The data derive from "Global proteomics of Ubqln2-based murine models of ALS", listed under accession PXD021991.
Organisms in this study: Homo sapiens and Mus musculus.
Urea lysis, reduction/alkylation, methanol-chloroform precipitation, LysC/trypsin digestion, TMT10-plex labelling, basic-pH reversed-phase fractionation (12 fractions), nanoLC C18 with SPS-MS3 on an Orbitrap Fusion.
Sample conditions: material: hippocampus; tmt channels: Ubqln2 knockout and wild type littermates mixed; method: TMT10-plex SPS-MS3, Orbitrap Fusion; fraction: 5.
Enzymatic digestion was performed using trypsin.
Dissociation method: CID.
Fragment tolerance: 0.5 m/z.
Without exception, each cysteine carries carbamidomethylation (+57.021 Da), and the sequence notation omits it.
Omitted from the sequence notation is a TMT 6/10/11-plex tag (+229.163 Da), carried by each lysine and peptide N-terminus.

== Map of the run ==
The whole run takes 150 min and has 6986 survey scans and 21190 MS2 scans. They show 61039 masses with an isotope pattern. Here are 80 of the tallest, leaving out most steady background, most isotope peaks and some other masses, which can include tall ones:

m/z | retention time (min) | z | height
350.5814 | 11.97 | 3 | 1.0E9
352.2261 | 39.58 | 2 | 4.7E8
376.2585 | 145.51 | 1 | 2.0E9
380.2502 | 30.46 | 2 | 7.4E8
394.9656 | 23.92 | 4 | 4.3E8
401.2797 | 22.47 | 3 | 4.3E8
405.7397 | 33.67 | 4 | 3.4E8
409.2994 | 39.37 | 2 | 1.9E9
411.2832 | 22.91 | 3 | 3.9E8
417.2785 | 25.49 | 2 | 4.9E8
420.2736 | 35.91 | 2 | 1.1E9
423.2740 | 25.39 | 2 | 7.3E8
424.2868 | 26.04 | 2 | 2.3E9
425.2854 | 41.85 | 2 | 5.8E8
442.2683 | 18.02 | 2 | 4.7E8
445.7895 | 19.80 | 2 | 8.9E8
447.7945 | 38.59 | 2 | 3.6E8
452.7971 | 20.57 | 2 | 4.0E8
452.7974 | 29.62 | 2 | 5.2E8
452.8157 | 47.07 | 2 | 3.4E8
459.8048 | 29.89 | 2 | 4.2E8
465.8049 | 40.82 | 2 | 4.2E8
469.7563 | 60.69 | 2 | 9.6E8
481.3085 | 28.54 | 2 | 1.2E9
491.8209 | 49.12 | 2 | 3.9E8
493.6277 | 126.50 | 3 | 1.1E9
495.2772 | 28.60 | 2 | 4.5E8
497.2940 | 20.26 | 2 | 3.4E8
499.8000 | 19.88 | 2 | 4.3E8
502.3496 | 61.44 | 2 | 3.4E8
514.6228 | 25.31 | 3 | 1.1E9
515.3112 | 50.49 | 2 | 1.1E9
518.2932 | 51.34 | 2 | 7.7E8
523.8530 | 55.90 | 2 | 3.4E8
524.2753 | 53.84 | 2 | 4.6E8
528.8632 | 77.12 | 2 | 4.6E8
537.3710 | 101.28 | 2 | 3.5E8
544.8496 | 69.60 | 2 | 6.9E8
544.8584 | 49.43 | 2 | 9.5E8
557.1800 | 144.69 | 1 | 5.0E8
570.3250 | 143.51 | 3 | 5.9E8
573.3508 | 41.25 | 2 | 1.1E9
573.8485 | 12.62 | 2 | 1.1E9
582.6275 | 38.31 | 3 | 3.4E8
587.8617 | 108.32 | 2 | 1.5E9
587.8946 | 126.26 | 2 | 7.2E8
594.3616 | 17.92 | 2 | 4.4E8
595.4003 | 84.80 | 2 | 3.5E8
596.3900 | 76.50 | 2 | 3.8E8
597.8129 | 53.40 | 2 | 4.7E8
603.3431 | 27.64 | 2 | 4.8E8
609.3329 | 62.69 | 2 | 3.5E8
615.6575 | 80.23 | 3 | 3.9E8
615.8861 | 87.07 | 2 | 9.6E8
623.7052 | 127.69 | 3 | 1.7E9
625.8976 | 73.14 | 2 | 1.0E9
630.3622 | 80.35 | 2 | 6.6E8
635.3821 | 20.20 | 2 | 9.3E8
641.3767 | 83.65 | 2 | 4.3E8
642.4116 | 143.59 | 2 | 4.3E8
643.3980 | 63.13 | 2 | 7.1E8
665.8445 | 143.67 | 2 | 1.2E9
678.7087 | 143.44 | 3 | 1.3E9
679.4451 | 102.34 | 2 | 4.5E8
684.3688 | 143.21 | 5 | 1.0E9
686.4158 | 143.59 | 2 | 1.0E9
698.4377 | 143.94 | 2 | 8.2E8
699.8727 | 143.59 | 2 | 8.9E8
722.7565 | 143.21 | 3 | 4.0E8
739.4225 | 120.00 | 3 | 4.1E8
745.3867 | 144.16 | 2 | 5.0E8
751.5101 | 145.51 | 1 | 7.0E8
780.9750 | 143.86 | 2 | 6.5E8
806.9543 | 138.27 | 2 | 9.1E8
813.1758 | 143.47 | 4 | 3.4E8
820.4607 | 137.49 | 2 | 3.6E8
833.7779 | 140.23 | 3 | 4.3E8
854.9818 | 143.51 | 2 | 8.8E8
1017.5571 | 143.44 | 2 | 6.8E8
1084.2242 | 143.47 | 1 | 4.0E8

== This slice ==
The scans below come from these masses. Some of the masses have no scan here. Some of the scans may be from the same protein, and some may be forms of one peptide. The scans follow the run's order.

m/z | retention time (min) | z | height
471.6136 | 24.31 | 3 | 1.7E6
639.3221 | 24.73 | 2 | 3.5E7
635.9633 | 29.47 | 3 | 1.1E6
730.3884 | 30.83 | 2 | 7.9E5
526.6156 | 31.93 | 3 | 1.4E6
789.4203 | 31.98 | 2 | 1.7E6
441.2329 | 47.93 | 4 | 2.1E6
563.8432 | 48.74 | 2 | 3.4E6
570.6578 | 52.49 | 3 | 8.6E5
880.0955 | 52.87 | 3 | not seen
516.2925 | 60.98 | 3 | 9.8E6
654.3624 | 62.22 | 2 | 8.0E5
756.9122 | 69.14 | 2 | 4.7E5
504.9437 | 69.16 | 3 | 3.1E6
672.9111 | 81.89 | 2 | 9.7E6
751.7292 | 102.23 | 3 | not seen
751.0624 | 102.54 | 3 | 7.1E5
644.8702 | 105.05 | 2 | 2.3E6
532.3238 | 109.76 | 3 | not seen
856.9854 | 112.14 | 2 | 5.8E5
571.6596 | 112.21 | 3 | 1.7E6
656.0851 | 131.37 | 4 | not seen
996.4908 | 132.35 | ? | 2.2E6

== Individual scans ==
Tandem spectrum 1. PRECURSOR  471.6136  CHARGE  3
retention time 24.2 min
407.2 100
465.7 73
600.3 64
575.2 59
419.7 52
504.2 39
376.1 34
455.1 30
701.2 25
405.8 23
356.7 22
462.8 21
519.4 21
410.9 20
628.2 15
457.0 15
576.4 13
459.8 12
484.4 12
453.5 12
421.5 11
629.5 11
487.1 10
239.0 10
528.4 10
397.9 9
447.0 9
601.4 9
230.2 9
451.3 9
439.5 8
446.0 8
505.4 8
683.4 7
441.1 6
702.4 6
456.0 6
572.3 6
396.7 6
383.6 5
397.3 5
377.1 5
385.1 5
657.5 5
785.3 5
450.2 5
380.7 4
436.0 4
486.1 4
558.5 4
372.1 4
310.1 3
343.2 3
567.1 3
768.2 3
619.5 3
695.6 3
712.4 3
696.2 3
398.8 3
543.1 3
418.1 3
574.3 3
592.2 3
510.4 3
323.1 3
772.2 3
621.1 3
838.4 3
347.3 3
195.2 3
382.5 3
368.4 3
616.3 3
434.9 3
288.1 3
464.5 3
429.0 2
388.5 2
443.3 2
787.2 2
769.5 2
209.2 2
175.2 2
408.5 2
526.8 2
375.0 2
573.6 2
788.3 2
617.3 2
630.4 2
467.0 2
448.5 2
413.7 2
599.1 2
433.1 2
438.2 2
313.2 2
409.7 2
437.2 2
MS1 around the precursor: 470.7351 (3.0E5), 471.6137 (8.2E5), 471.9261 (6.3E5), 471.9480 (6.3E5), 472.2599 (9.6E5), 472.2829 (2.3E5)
Top hit: LQETHAQK [confident]
Source protein: A-kinase anchor protein 9 (Akap9, Q70FJ1)
Assignments: 343.2 -> b1, 356.7 -> y4^2, 376.1 -> y1, 377.1 -> y1 iso1, 407.2 -> y5^2, 419.7 -> b5^2, 443.3 -> a2, 455.1 -> b6^2, 462.8 -> y6-H2O^2, 465.7 -> parent-H2O^3, 504.2 -> y2, 505.4 -> y2 iso1, 519.4 -> b7^2, 575.2 -> y3, 576.4 -> y3 iso1, 600.3 -> b3, 601.4 -> b3 iso1, 701.2 -> b4, 702.4 -> b4 iso1, 712.4 -> y4, 838.4 -> b5

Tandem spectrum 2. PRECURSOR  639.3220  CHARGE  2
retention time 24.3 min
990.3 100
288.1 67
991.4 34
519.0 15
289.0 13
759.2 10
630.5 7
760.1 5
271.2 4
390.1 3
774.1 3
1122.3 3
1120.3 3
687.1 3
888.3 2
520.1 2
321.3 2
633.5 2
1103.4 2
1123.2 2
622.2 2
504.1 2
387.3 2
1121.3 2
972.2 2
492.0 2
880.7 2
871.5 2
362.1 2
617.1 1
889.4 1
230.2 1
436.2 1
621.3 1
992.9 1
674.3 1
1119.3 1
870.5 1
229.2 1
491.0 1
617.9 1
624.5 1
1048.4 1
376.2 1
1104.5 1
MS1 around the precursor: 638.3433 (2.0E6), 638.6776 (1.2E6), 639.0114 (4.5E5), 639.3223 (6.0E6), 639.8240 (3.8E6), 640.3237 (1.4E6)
Top hit: CEPASTDLR [confident]
Source protein: SH3-containing GRB2-like protein 3-interacting protein 1 (Sgip1, Q8VD37)
Assignments: 271.2 -> y2-NH3, 288.1 -> y2, 390.1 -> b1, 519.0 -> b2, 520.1 -> b2 iso1, 687.1 -> b4, 759.2 -> y7, 760.1 -> y7 iso1, 774.1 -> b5, 888.3 -> y8, 889.4 -> y8 iso1, 990.3 -> b7, 991.4 -> b7 iso1, 1103.4 -> b8, 1104.5 -> b8 iso1

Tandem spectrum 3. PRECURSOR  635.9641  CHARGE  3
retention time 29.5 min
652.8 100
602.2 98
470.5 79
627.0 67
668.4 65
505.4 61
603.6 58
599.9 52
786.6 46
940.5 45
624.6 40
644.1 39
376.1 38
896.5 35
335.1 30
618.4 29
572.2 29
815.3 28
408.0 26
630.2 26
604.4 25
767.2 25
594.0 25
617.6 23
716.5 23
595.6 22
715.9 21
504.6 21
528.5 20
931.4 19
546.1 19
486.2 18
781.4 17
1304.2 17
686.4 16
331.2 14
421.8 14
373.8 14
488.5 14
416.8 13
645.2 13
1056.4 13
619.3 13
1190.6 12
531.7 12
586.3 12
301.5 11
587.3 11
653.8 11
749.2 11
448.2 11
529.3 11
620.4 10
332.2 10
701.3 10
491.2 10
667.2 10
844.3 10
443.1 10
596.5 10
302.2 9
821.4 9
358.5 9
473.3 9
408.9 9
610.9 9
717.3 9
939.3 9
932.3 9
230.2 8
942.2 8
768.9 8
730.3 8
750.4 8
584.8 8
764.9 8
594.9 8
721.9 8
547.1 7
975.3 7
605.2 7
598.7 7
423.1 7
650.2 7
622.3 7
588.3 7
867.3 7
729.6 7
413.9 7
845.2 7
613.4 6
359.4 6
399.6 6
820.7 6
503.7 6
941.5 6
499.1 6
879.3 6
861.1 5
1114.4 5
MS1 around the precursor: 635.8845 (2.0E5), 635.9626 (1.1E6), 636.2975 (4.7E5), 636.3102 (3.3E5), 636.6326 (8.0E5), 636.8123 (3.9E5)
Top hit: QDVNECSQNPGLCR [confident]
Source protein: Neurogenic locus notch homolog protein 1 (Notch1, Q01705)
Assignments: 335.1 -> y2, 448.2 -> y3, 473.3 -> b2, 505.4 -> y4, 531.7 -> b7^2, 546.1 -> y9^2, 572.2 -> b3, 602.2 -> y5, 610.9 -> y10^2, 630.2 -> parent-H2O^3, 652.8 -> b9^2, 686.4 -> b4, 701.3 -> b10^2, 786.6 -> b12^2, 815.3 -> b5, 844.3 -> y7, 845.2 -> y7 iso1, 931.4 -> y8, 932.3 -> y8 iso1, 975.3 -> b6, 1190.6 -> b8

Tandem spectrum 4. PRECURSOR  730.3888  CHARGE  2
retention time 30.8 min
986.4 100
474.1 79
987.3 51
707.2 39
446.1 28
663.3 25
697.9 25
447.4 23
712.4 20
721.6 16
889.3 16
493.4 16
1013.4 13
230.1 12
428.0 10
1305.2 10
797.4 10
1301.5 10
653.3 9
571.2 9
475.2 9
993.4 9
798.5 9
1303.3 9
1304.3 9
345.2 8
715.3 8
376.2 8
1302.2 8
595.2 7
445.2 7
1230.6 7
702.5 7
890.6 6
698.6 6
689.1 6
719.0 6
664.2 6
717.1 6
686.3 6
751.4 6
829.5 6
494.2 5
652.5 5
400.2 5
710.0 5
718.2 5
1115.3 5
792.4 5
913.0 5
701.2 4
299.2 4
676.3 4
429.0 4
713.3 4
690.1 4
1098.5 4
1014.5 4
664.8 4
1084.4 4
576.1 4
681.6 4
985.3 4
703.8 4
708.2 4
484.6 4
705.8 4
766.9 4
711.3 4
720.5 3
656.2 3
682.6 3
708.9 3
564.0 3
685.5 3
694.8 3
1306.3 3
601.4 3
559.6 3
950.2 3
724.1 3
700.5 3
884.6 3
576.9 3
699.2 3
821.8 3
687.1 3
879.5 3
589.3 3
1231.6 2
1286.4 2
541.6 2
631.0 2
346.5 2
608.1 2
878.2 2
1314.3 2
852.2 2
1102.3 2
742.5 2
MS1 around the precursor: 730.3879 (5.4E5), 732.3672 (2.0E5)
Top hit: no reliable match

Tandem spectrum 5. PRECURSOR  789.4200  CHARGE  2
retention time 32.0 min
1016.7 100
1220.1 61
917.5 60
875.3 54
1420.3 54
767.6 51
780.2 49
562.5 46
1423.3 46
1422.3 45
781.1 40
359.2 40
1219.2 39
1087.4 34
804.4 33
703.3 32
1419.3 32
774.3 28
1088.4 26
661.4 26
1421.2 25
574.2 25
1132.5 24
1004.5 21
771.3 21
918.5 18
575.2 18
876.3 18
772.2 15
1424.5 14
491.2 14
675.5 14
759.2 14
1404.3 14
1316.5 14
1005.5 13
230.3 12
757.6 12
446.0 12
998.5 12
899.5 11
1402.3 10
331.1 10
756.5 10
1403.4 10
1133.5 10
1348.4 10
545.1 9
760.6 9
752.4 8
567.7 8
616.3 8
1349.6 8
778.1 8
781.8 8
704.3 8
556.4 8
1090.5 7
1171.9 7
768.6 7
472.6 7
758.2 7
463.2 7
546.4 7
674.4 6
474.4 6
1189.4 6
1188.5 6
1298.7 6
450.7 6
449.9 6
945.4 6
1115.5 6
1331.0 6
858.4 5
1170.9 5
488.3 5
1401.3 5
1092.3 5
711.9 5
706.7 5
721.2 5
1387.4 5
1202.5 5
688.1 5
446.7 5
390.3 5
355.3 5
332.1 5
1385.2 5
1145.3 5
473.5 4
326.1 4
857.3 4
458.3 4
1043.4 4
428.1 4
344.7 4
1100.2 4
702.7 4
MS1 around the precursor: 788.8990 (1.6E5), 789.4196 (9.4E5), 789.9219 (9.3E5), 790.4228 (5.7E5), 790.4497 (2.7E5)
Top hit: ESQETLVATQSR [confident]
Source protein: Liprin-alpha 4 (Ppfia4, B8QI36)
Assignments: 331.1 -> a1 or y6^2, 359.2 -> b1, 390.3 -> y3, 428.1 -> b2-H2O, 446.0 -> b2, 491.2 -> y4, 545.1 -> y5-NH3, 556.4 -> b3-H2O, 562.5 -> y5, 574.2 -> b3, 661.4 -> y6, 703.3 -> b4, 704.3 -> b4 iso1, 774.3 -> y7, 780.2 -> parent-H2O^2, 804.4 -> b5, 857.3 -> y8-H2O, 858.4 -> y8-NH3, 875.3 -> y8, 876.3 -> y8 iso1, 899.5 -> b6-H2O, 917.5 -> b6, 918.5 -> b6 iso1, 998.5 -> b7-H2O, 1004.5 -> y9, 1005.5 -> y9 iso1, 1016.7 -> b7, 1087.4 -> b8, 1088.4 -> b8 iso1, 1115.5 -> y10-NH3, 1132.5 -> y10, 1133.5 -> y10 iso1, 1188.5 -> b9, 1202.5 -> y11-NH3, 1298.7 -> b10-H2O, 1316.5 -> b10

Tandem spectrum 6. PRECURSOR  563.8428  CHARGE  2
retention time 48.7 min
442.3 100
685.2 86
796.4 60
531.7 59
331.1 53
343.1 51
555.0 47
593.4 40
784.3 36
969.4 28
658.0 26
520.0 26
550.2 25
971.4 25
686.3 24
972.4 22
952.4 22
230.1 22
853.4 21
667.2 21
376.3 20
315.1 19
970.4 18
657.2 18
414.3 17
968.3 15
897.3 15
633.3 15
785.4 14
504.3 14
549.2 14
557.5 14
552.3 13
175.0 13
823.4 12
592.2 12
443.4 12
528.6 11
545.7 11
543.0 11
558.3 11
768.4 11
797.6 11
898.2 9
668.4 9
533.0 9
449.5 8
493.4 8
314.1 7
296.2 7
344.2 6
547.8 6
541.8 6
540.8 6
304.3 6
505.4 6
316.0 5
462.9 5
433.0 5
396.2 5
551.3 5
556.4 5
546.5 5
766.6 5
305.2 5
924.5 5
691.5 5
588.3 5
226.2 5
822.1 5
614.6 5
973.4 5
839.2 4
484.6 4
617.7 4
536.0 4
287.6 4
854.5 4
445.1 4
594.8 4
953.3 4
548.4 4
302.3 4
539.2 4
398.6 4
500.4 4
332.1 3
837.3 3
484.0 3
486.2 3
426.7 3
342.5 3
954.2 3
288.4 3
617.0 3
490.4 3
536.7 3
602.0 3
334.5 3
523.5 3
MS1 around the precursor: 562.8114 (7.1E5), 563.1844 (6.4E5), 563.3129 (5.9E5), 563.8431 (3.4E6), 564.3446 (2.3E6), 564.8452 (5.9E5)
Top hit: LVPQEGVR [confident]
Source protein: FHF complex subunit HOOK-interacting protein 1B (Fhip1b, Q3U2I3)
Assignments: 175.0 -> y1, 314.1 -> y3-NH3, 315.1 -> a1, 331.1 -> y3, 343.1 -> b1, 414.3 -> a2, 442.3 -> b2, 443.4 -> b2 iso1, 539.2 -> b3, 555.0 -> parent-H2O^2, 588.3 -> y5, 667.2 -> b4 or y6-H2O, 685.2 -> y6, 686.3 -> y6 iso1, 768.4 -> a5, 784.3 -> y7, 785.4 -> y7 iso1, 796.4 -> b5, 853.4 -> b6, 854.5 -> b6 iso1, 924.5 -> a7, 952.4 -> b7, 953.3 -> b7 iso1

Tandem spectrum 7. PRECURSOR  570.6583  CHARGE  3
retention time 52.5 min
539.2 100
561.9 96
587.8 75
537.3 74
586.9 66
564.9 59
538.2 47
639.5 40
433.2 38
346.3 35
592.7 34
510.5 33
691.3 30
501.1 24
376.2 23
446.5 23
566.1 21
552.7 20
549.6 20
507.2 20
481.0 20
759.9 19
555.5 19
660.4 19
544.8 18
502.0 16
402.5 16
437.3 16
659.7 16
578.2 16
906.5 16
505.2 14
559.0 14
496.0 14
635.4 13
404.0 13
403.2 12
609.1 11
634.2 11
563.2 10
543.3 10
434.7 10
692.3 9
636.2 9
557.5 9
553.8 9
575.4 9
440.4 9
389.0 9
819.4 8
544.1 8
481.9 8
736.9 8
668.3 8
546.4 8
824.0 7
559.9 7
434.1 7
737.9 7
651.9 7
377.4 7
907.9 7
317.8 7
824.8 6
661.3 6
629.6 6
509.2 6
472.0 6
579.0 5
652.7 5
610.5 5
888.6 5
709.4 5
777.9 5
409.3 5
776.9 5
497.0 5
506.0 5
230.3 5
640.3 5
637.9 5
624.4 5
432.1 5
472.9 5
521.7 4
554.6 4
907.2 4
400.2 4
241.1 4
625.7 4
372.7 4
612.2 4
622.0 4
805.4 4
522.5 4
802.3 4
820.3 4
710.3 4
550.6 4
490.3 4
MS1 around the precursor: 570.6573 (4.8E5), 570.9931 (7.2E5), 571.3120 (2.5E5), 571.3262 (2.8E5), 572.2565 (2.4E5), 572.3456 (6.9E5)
Top hit: LGHPGLSQEEGK [confident]
Source protein: Liprin-alpha 4 (Ppfia4, B8QI36)
Assignments: 346.3 -> b5^2 or y4^2, 376.2 -> y1, 377.4 -> y1 iso1, 400.2 -> b2, 403.2 -> b6^2, 433.2 -> y2, 434.1 -> y2 iso1, 437.3 -> b7-H2O^2, 446.5 -> b7^2, 510.5 -> b8^2 or y7^2, 537.3 -> b3, 539.2 -> y8^2, 564.9 -> parent-H2O^3, 587.8 -> y9^2, 639.5 -> b10^2, 691.3 -> y4 or b5, 819.4 -> y5, 820.3 -> y5 iso1, 906.5 -> y6

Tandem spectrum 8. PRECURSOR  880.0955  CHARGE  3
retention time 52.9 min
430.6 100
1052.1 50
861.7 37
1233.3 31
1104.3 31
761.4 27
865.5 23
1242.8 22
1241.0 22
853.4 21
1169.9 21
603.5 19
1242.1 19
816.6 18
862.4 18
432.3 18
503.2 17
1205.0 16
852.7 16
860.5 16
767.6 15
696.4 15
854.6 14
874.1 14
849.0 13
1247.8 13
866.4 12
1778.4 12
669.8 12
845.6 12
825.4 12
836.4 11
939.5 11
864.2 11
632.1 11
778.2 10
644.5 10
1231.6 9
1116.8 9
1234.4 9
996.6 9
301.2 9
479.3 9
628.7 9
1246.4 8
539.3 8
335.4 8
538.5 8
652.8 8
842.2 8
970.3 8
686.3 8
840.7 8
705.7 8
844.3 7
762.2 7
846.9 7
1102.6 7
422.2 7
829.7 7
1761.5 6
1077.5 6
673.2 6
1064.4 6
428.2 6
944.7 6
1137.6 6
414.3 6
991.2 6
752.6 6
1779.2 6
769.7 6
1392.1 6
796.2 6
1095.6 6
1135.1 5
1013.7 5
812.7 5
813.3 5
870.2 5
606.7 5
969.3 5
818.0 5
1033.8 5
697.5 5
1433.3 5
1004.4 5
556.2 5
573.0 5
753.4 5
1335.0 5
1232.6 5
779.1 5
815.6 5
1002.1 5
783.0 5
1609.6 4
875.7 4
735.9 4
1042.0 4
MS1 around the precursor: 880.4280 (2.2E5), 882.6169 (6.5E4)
Top hit: AMAEEDNGSIGEETDSSPGRK [confident]
Source protein: Stromal interaction molecule 1 (Stim1, P70302)
Assignments: 301.2 -> b1, 414.3 -> b2-H2O, 430.6 -> y6^2, 432.3 -> b2, 503.2 -> b3, 603.5 -> y9^2, 652.8 -> b11^2, 669.8 -> y17^3, 686.3 -> y4, 696.4 -> y11^2, 761.4 -> b5, 762.2 -> b5 iso1, 860.5 -> y6, 874.1 -> parent-H2O^3, 939.5 -> y16^2, 1104.3 -> y19^2, 1169.9 -> y20^2

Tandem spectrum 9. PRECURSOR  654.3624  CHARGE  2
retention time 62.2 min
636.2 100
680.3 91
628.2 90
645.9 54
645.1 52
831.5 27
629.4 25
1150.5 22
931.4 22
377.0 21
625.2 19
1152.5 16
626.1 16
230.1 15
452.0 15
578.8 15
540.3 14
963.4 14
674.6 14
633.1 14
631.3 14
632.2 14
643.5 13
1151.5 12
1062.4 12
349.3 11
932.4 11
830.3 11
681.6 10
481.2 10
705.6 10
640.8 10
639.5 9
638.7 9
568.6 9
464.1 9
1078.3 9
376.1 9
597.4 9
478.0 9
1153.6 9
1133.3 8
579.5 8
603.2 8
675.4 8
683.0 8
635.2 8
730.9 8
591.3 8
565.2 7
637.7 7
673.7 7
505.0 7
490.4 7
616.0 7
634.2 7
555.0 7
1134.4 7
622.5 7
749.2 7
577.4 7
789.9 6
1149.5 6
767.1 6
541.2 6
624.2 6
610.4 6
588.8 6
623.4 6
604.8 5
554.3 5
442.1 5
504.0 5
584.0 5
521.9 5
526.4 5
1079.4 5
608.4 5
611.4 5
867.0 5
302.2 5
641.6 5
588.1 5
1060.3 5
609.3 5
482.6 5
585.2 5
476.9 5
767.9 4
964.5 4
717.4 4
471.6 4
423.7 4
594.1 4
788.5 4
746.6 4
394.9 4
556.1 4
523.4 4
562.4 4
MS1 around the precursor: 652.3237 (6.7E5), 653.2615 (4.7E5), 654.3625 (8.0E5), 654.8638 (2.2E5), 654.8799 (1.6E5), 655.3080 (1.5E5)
Top hit: FTSDSPVVAR [confident]
Source protein: Smoothelin (Smtn, Q921U8)
Assignments: 349.3 -> a1, 377.0 -> b1, 478.0 -> b2, 565.2 -> b3, 628.2 -> y6, 645.1 -> parent-H2O^2, 680.3 -> b4, 749.2 -> b5-H2O, 830.3 -> y8, 931.4 -> y9, 932.4 -> y9 iso1, 963.4 -> b7, 964.5 -> b7 iso1, 1062.4 -> b8

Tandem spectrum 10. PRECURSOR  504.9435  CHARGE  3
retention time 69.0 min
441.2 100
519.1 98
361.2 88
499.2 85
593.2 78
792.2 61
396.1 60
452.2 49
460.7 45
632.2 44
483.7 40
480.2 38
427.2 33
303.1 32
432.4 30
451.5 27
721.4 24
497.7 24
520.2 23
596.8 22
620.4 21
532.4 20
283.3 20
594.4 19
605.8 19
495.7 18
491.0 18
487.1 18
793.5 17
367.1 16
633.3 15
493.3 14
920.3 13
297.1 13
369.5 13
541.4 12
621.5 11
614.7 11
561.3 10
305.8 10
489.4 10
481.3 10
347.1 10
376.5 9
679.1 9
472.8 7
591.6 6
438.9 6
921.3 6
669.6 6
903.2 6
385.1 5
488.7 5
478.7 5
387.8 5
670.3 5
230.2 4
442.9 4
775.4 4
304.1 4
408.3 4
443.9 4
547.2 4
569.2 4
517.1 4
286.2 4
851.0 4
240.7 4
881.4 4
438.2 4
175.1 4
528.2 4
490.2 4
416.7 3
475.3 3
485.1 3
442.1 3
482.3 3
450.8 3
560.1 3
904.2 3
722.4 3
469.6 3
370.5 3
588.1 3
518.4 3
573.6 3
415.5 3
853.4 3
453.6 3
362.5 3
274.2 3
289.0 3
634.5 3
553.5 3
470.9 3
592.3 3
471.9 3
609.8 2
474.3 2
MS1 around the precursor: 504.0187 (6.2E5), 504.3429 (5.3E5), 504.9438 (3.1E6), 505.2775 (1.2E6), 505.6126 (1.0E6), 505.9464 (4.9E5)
Top hit: HLLQCLSEQR [confident]
Source protein: Zinc finger and BTB domain-containing protein 18 (Zbtb18, Q9WUK6)
Assignments: 297.1 -> b3^2, 303.1 -> y2, 361.2 -> b4^2, 367.1 -> b1, 441.2 -> b5^2, 452.2 -> a2, 460.7 -> y7^2, 480.2 -> b2, 481.3 -> b2 iso1, 497.7 -> b6^2, 499.2 -> parent-H2O^3, 517.1 -> y8^2, 519.1 -> y4, 520.2 -> y4 iso1, 532.4 -> b7-H2O^2, 541.4 -> b7^2, 573.6 -> y9^2, 593.2 -> b3, 594.4 -> b3 iso1, 596.8 -> b8-H2O^2, 605.8 -> b8^2, 632.2 -> y5, 633.3 -> y5 iso1, 721.4 -> b4, 722.4 -> b4 iso1, 792.2 -> y6, 881.4 -> b5, 920.3 -> y7, 921.3 -> y7 iso1

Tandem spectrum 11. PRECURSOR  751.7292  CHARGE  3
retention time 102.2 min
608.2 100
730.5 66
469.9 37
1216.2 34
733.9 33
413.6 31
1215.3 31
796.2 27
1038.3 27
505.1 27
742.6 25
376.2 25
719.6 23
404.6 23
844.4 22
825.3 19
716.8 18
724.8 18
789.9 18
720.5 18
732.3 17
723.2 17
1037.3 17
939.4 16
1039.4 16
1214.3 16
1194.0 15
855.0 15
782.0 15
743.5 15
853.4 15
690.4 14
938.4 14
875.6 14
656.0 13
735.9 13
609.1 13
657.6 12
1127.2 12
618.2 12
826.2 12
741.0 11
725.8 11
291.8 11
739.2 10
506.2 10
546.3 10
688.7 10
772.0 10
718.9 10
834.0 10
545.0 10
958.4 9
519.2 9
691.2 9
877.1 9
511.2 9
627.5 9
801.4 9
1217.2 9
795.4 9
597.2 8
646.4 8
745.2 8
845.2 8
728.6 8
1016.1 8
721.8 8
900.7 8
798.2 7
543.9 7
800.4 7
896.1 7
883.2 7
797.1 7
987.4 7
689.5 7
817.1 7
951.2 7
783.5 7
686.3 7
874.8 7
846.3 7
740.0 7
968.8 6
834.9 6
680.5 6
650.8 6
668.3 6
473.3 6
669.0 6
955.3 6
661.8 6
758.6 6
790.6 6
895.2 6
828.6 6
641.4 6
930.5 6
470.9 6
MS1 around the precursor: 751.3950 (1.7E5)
Top hit: no confident match

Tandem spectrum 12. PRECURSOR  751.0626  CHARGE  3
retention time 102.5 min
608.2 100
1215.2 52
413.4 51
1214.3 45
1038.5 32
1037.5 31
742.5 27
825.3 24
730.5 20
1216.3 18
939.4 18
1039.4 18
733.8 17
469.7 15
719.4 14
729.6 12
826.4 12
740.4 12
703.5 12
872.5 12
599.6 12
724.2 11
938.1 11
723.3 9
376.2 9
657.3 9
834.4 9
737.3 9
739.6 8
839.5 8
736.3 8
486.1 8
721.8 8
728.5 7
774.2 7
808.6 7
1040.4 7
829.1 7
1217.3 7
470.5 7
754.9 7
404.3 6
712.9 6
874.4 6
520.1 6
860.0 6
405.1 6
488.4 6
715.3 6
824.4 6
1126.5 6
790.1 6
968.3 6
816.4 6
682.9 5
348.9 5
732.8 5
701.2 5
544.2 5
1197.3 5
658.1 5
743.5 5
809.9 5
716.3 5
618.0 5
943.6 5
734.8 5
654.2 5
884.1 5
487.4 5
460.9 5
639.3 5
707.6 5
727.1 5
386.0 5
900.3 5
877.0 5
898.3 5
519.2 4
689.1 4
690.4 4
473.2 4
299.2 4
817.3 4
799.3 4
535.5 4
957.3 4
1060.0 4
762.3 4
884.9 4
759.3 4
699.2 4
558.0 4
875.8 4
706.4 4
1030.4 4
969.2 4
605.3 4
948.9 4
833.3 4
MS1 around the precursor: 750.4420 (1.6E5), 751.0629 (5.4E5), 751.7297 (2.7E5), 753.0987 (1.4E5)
Top hit: SPPQEGLVPSSALCISHSR [confident]
Source protein: Kalirin (Kalrn, A2CG49)
Assignments: 413.4 -> b6^2, 469.7 -> b7^2, 486.1 -> y4, 608.2 -> y11^2, 639.3 -> b4, 657.3 -> y12^2, 733.8 -> y14-NH3^2 or y14-H2O^2, 742.5 -> y14^2, 759.3 -> y6, 825.3 -> b6, 826.4 -> b6 iso1, 872.5 -> y7, 1030.4 -> y9, 1037.5 -> b8, 1214.3 -> y11

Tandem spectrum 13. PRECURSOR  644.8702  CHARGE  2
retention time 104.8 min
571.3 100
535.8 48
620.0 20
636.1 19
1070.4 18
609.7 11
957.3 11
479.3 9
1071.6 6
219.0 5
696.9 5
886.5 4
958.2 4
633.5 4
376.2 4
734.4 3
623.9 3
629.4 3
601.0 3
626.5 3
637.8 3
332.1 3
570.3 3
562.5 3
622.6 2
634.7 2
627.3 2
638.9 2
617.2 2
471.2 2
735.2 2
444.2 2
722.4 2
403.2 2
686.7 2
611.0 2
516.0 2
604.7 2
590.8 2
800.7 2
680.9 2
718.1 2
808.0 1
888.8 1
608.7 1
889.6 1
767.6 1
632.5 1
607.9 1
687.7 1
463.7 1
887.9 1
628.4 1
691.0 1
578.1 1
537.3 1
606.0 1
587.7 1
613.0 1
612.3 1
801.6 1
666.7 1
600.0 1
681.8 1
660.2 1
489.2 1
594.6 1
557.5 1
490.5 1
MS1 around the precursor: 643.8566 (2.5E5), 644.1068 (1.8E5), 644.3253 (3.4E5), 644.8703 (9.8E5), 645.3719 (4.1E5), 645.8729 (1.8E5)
Top hit: LQSTNLALAE [probable]
Source protein: BAG family molecular chaperone regulator 1 (Bag1, Q60739)
Assignments: 219.0 -> y2, 332.1 -> y3, 636.1 -> parent-H2O^2, 886.5 -> b6, 957.3 -> b7, 958.2 -> b7 iso1, 1070.4 -> b8, 1071.6 -> b8 iso1

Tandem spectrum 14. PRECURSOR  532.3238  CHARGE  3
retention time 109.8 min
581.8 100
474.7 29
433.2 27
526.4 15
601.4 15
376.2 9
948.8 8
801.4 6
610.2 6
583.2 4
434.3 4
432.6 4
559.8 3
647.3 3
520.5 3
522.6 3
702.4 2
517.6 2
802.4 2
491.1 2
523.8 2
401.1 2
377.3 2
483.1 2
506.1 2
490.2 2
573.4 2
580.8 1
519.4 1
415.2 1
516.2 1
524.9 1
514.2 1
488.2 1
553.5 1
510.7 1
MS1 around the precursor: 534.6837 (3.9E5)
Top hit: VSGGTAVFITGK [confident]
Source protein: von Willebrand factor A domain-containing protein 5A (Vwa5a, Q99KC8)
Assignments: 376.2 -> y1, 377.3 -> y1 iso1, 433.2 -> y2, 434.3 -> y2 iso1, 474.7 -> b8^2, 526.4 -> parent-H2O^3, 581.8 -> b10^2, 601.4 -> b11-H2O^2, 610.2 -> b11^2, 647.3 -> y4, 702.4 -> b6, 801.4 -> b7, 802.4 -> b7 iso1

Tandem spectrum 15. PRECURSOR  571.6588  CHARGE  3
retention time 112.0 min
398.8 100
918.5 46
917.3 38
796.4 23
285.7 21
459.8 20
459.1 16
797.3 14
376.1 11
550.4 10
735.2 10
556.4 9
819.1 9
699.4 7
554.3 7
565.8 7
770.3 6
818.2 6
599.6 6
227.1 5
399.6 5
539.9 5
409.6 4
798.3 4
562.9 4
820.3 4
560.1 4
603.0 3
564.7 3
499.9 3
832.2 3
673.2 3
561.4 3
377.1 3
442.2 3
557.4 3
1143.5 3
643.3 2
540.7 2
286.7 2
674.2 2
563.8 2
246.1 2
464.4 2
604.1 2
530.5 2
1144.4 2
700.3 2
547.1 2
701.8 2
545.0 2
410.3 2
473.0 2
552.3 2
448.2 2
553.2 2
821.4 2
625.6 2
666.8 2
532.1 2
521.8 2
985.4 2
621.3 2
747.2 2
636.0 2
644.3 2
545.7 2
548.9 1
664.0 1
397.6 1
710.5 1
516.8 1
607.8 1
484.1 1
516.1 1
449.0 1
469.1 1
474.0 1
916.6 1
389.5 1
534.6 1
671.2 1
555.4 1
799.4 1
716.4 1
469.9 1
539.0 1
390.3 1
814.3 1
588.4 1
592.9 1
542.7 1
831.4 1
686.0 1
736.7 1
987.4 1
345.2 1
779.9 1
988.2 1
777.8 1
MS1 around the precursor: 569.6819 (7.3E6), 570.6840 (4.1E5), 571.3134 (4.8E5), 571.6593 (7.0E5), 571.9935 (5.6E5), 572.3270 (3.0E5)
Top hit: TPDGFAVPEPPK [confident]
Source protein: ATP-dependent RNA helicase DDX42 (Ddx42, Q810A7)
Assignments: 285.7 -> y3^2, 376.1 -> y1, 377.1 -> y1 iso1, 398.8 -> y5^2, 409.6 -> b6^2, 459.1 -> b7^2, 643.3 -> y10^2, 699.4 -> y4, 700.3 -> y4 iso1, 796.4 -> y5, 797.3 -> y5 iso1, 818.2 -> b6, 917.3 -> b7, 1143.5 -> b9, 1144.4 -> b9 iso1

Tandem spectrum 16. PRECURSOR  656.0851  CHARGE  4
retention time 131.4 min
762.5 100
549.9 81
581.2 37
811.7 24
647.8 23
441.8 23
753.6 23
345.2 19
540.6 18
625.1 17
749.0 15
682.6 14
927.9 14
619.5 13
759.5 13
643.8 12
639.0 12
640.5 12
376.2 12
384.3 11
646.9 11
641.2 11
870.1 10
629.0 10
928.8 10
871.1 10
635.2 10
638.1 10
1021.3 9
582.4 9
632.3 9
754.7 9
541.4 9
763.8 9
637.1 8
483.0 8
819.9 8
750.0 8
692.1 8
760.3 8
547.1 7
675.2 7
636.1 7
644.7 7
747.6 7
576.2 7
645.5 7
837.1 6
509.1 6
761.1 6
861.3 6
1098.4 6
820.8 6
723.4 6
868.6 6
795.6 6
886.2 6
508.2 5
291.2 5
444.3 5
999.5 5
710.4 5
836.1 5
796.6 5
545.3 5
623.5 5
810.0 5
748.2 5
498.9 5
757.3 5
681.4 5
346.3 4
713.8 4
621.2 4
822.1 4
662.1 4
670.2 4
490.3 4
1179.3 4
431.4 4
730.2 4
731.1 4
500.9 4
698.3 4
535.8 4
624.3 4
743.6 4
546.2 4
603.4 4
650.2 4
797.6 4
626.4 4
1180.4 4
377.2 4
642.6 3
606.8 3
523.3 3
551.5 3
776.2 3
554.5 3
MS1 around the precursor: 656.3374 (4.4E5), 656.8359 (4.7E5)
Top hit: TLHWDTDPSVLQLHSDSDLGR [confident]
Source protein: Cytoplasmic dynein 1 intermediate chain 2 (DYNC1I2, Q13409, Homo sapiens)
Assignments: 345.2 -> y3, 384.3 -> b4^2, 441.8 -> b5^2, 444.3 -> b2, 549.9 -> b7^2, 581.2 -> b3, 625.1 -> b14^3, 662.1 -> y6, 713.8 -> y13^2, 749.0 -> y7, 750.0 -> y7 iso1, 762.5 -> y14^2, 811.7 -> b12^2, 819.9 -> y15^2, 886.2 -> y8, 927.9 -> y17^2 or b14-H2O^2, 999.5 -> y9, 1021.3 -> y18^2, 1098.4 -> b7

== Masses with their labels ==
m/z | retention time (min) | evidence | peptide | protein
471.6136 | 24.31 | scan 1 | LQETHAQK | Akap9
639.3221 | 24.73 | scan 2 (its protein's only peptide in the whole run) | CEPASTDLR | Sgip1 (rests on one peptide)
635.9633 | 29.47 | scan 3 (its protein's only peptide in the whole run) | QDVNECSQNPGLCR | Notch1 (rests on one peptide)
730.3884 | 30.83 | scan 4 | unknown | -
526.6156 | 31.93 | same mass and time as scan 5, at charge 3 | ESQETLVATQSR | Ppfia4
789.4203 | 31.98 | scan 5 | ESQETLVATQSR | Ppfia4
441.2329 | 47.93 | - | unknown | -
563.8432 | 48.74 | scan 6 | LVPQEGVR | Fhip1b
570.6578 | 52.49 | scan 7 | LGHPGLSQEEGK | Ppfia4
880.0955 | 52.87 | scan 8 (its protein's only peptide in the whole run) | AMAEEDNGSIGEETDSSPGRK | Stim1 (rests on one peptide)
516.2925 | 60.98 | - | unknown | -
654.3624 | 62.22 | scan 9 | FTSDSPVVAR | Smtn
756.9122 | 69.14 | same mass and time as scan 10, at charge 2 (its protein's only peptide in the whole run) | HLLQCLSEQR | Zbtb18 (rests on one peptide)
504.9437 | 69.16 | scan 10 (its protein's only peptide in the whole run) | HLLQCLSEQR | Zbtb18 (rests on one peptide)
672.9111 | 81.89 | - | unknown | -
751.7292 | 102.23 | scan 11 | unknown | -
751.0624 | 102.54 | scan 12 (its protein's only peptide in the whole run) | SPPQEGLVPSSALCISHSR | Kalrn (rests on one peptide)
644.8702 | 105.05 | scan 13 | LQSTNLALAE | Bag1
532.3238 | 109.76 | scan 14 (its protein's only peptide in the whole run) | VSGGTAVFITGK | Vwa5a (rests on one peptide)
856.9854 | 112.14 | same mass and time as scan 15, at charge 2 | TPDGFAVPEPPK | Ddx42
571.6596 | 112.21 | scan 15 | TPDGFAVPEPPK | Ddx42
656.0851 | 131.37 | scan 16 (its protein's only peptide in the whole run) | TLHWDTDPSVLQLHSDSDLGR | DYNC1I2 (rests on one peptide)
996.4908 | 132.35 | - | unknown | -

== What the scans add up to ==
- Scans 5 and 7: 2 peptides of Liprin-alpha 4 (Ppfia4, B8QI36). These scans cover residues 46-57 and 714-725 of its 1187 residues.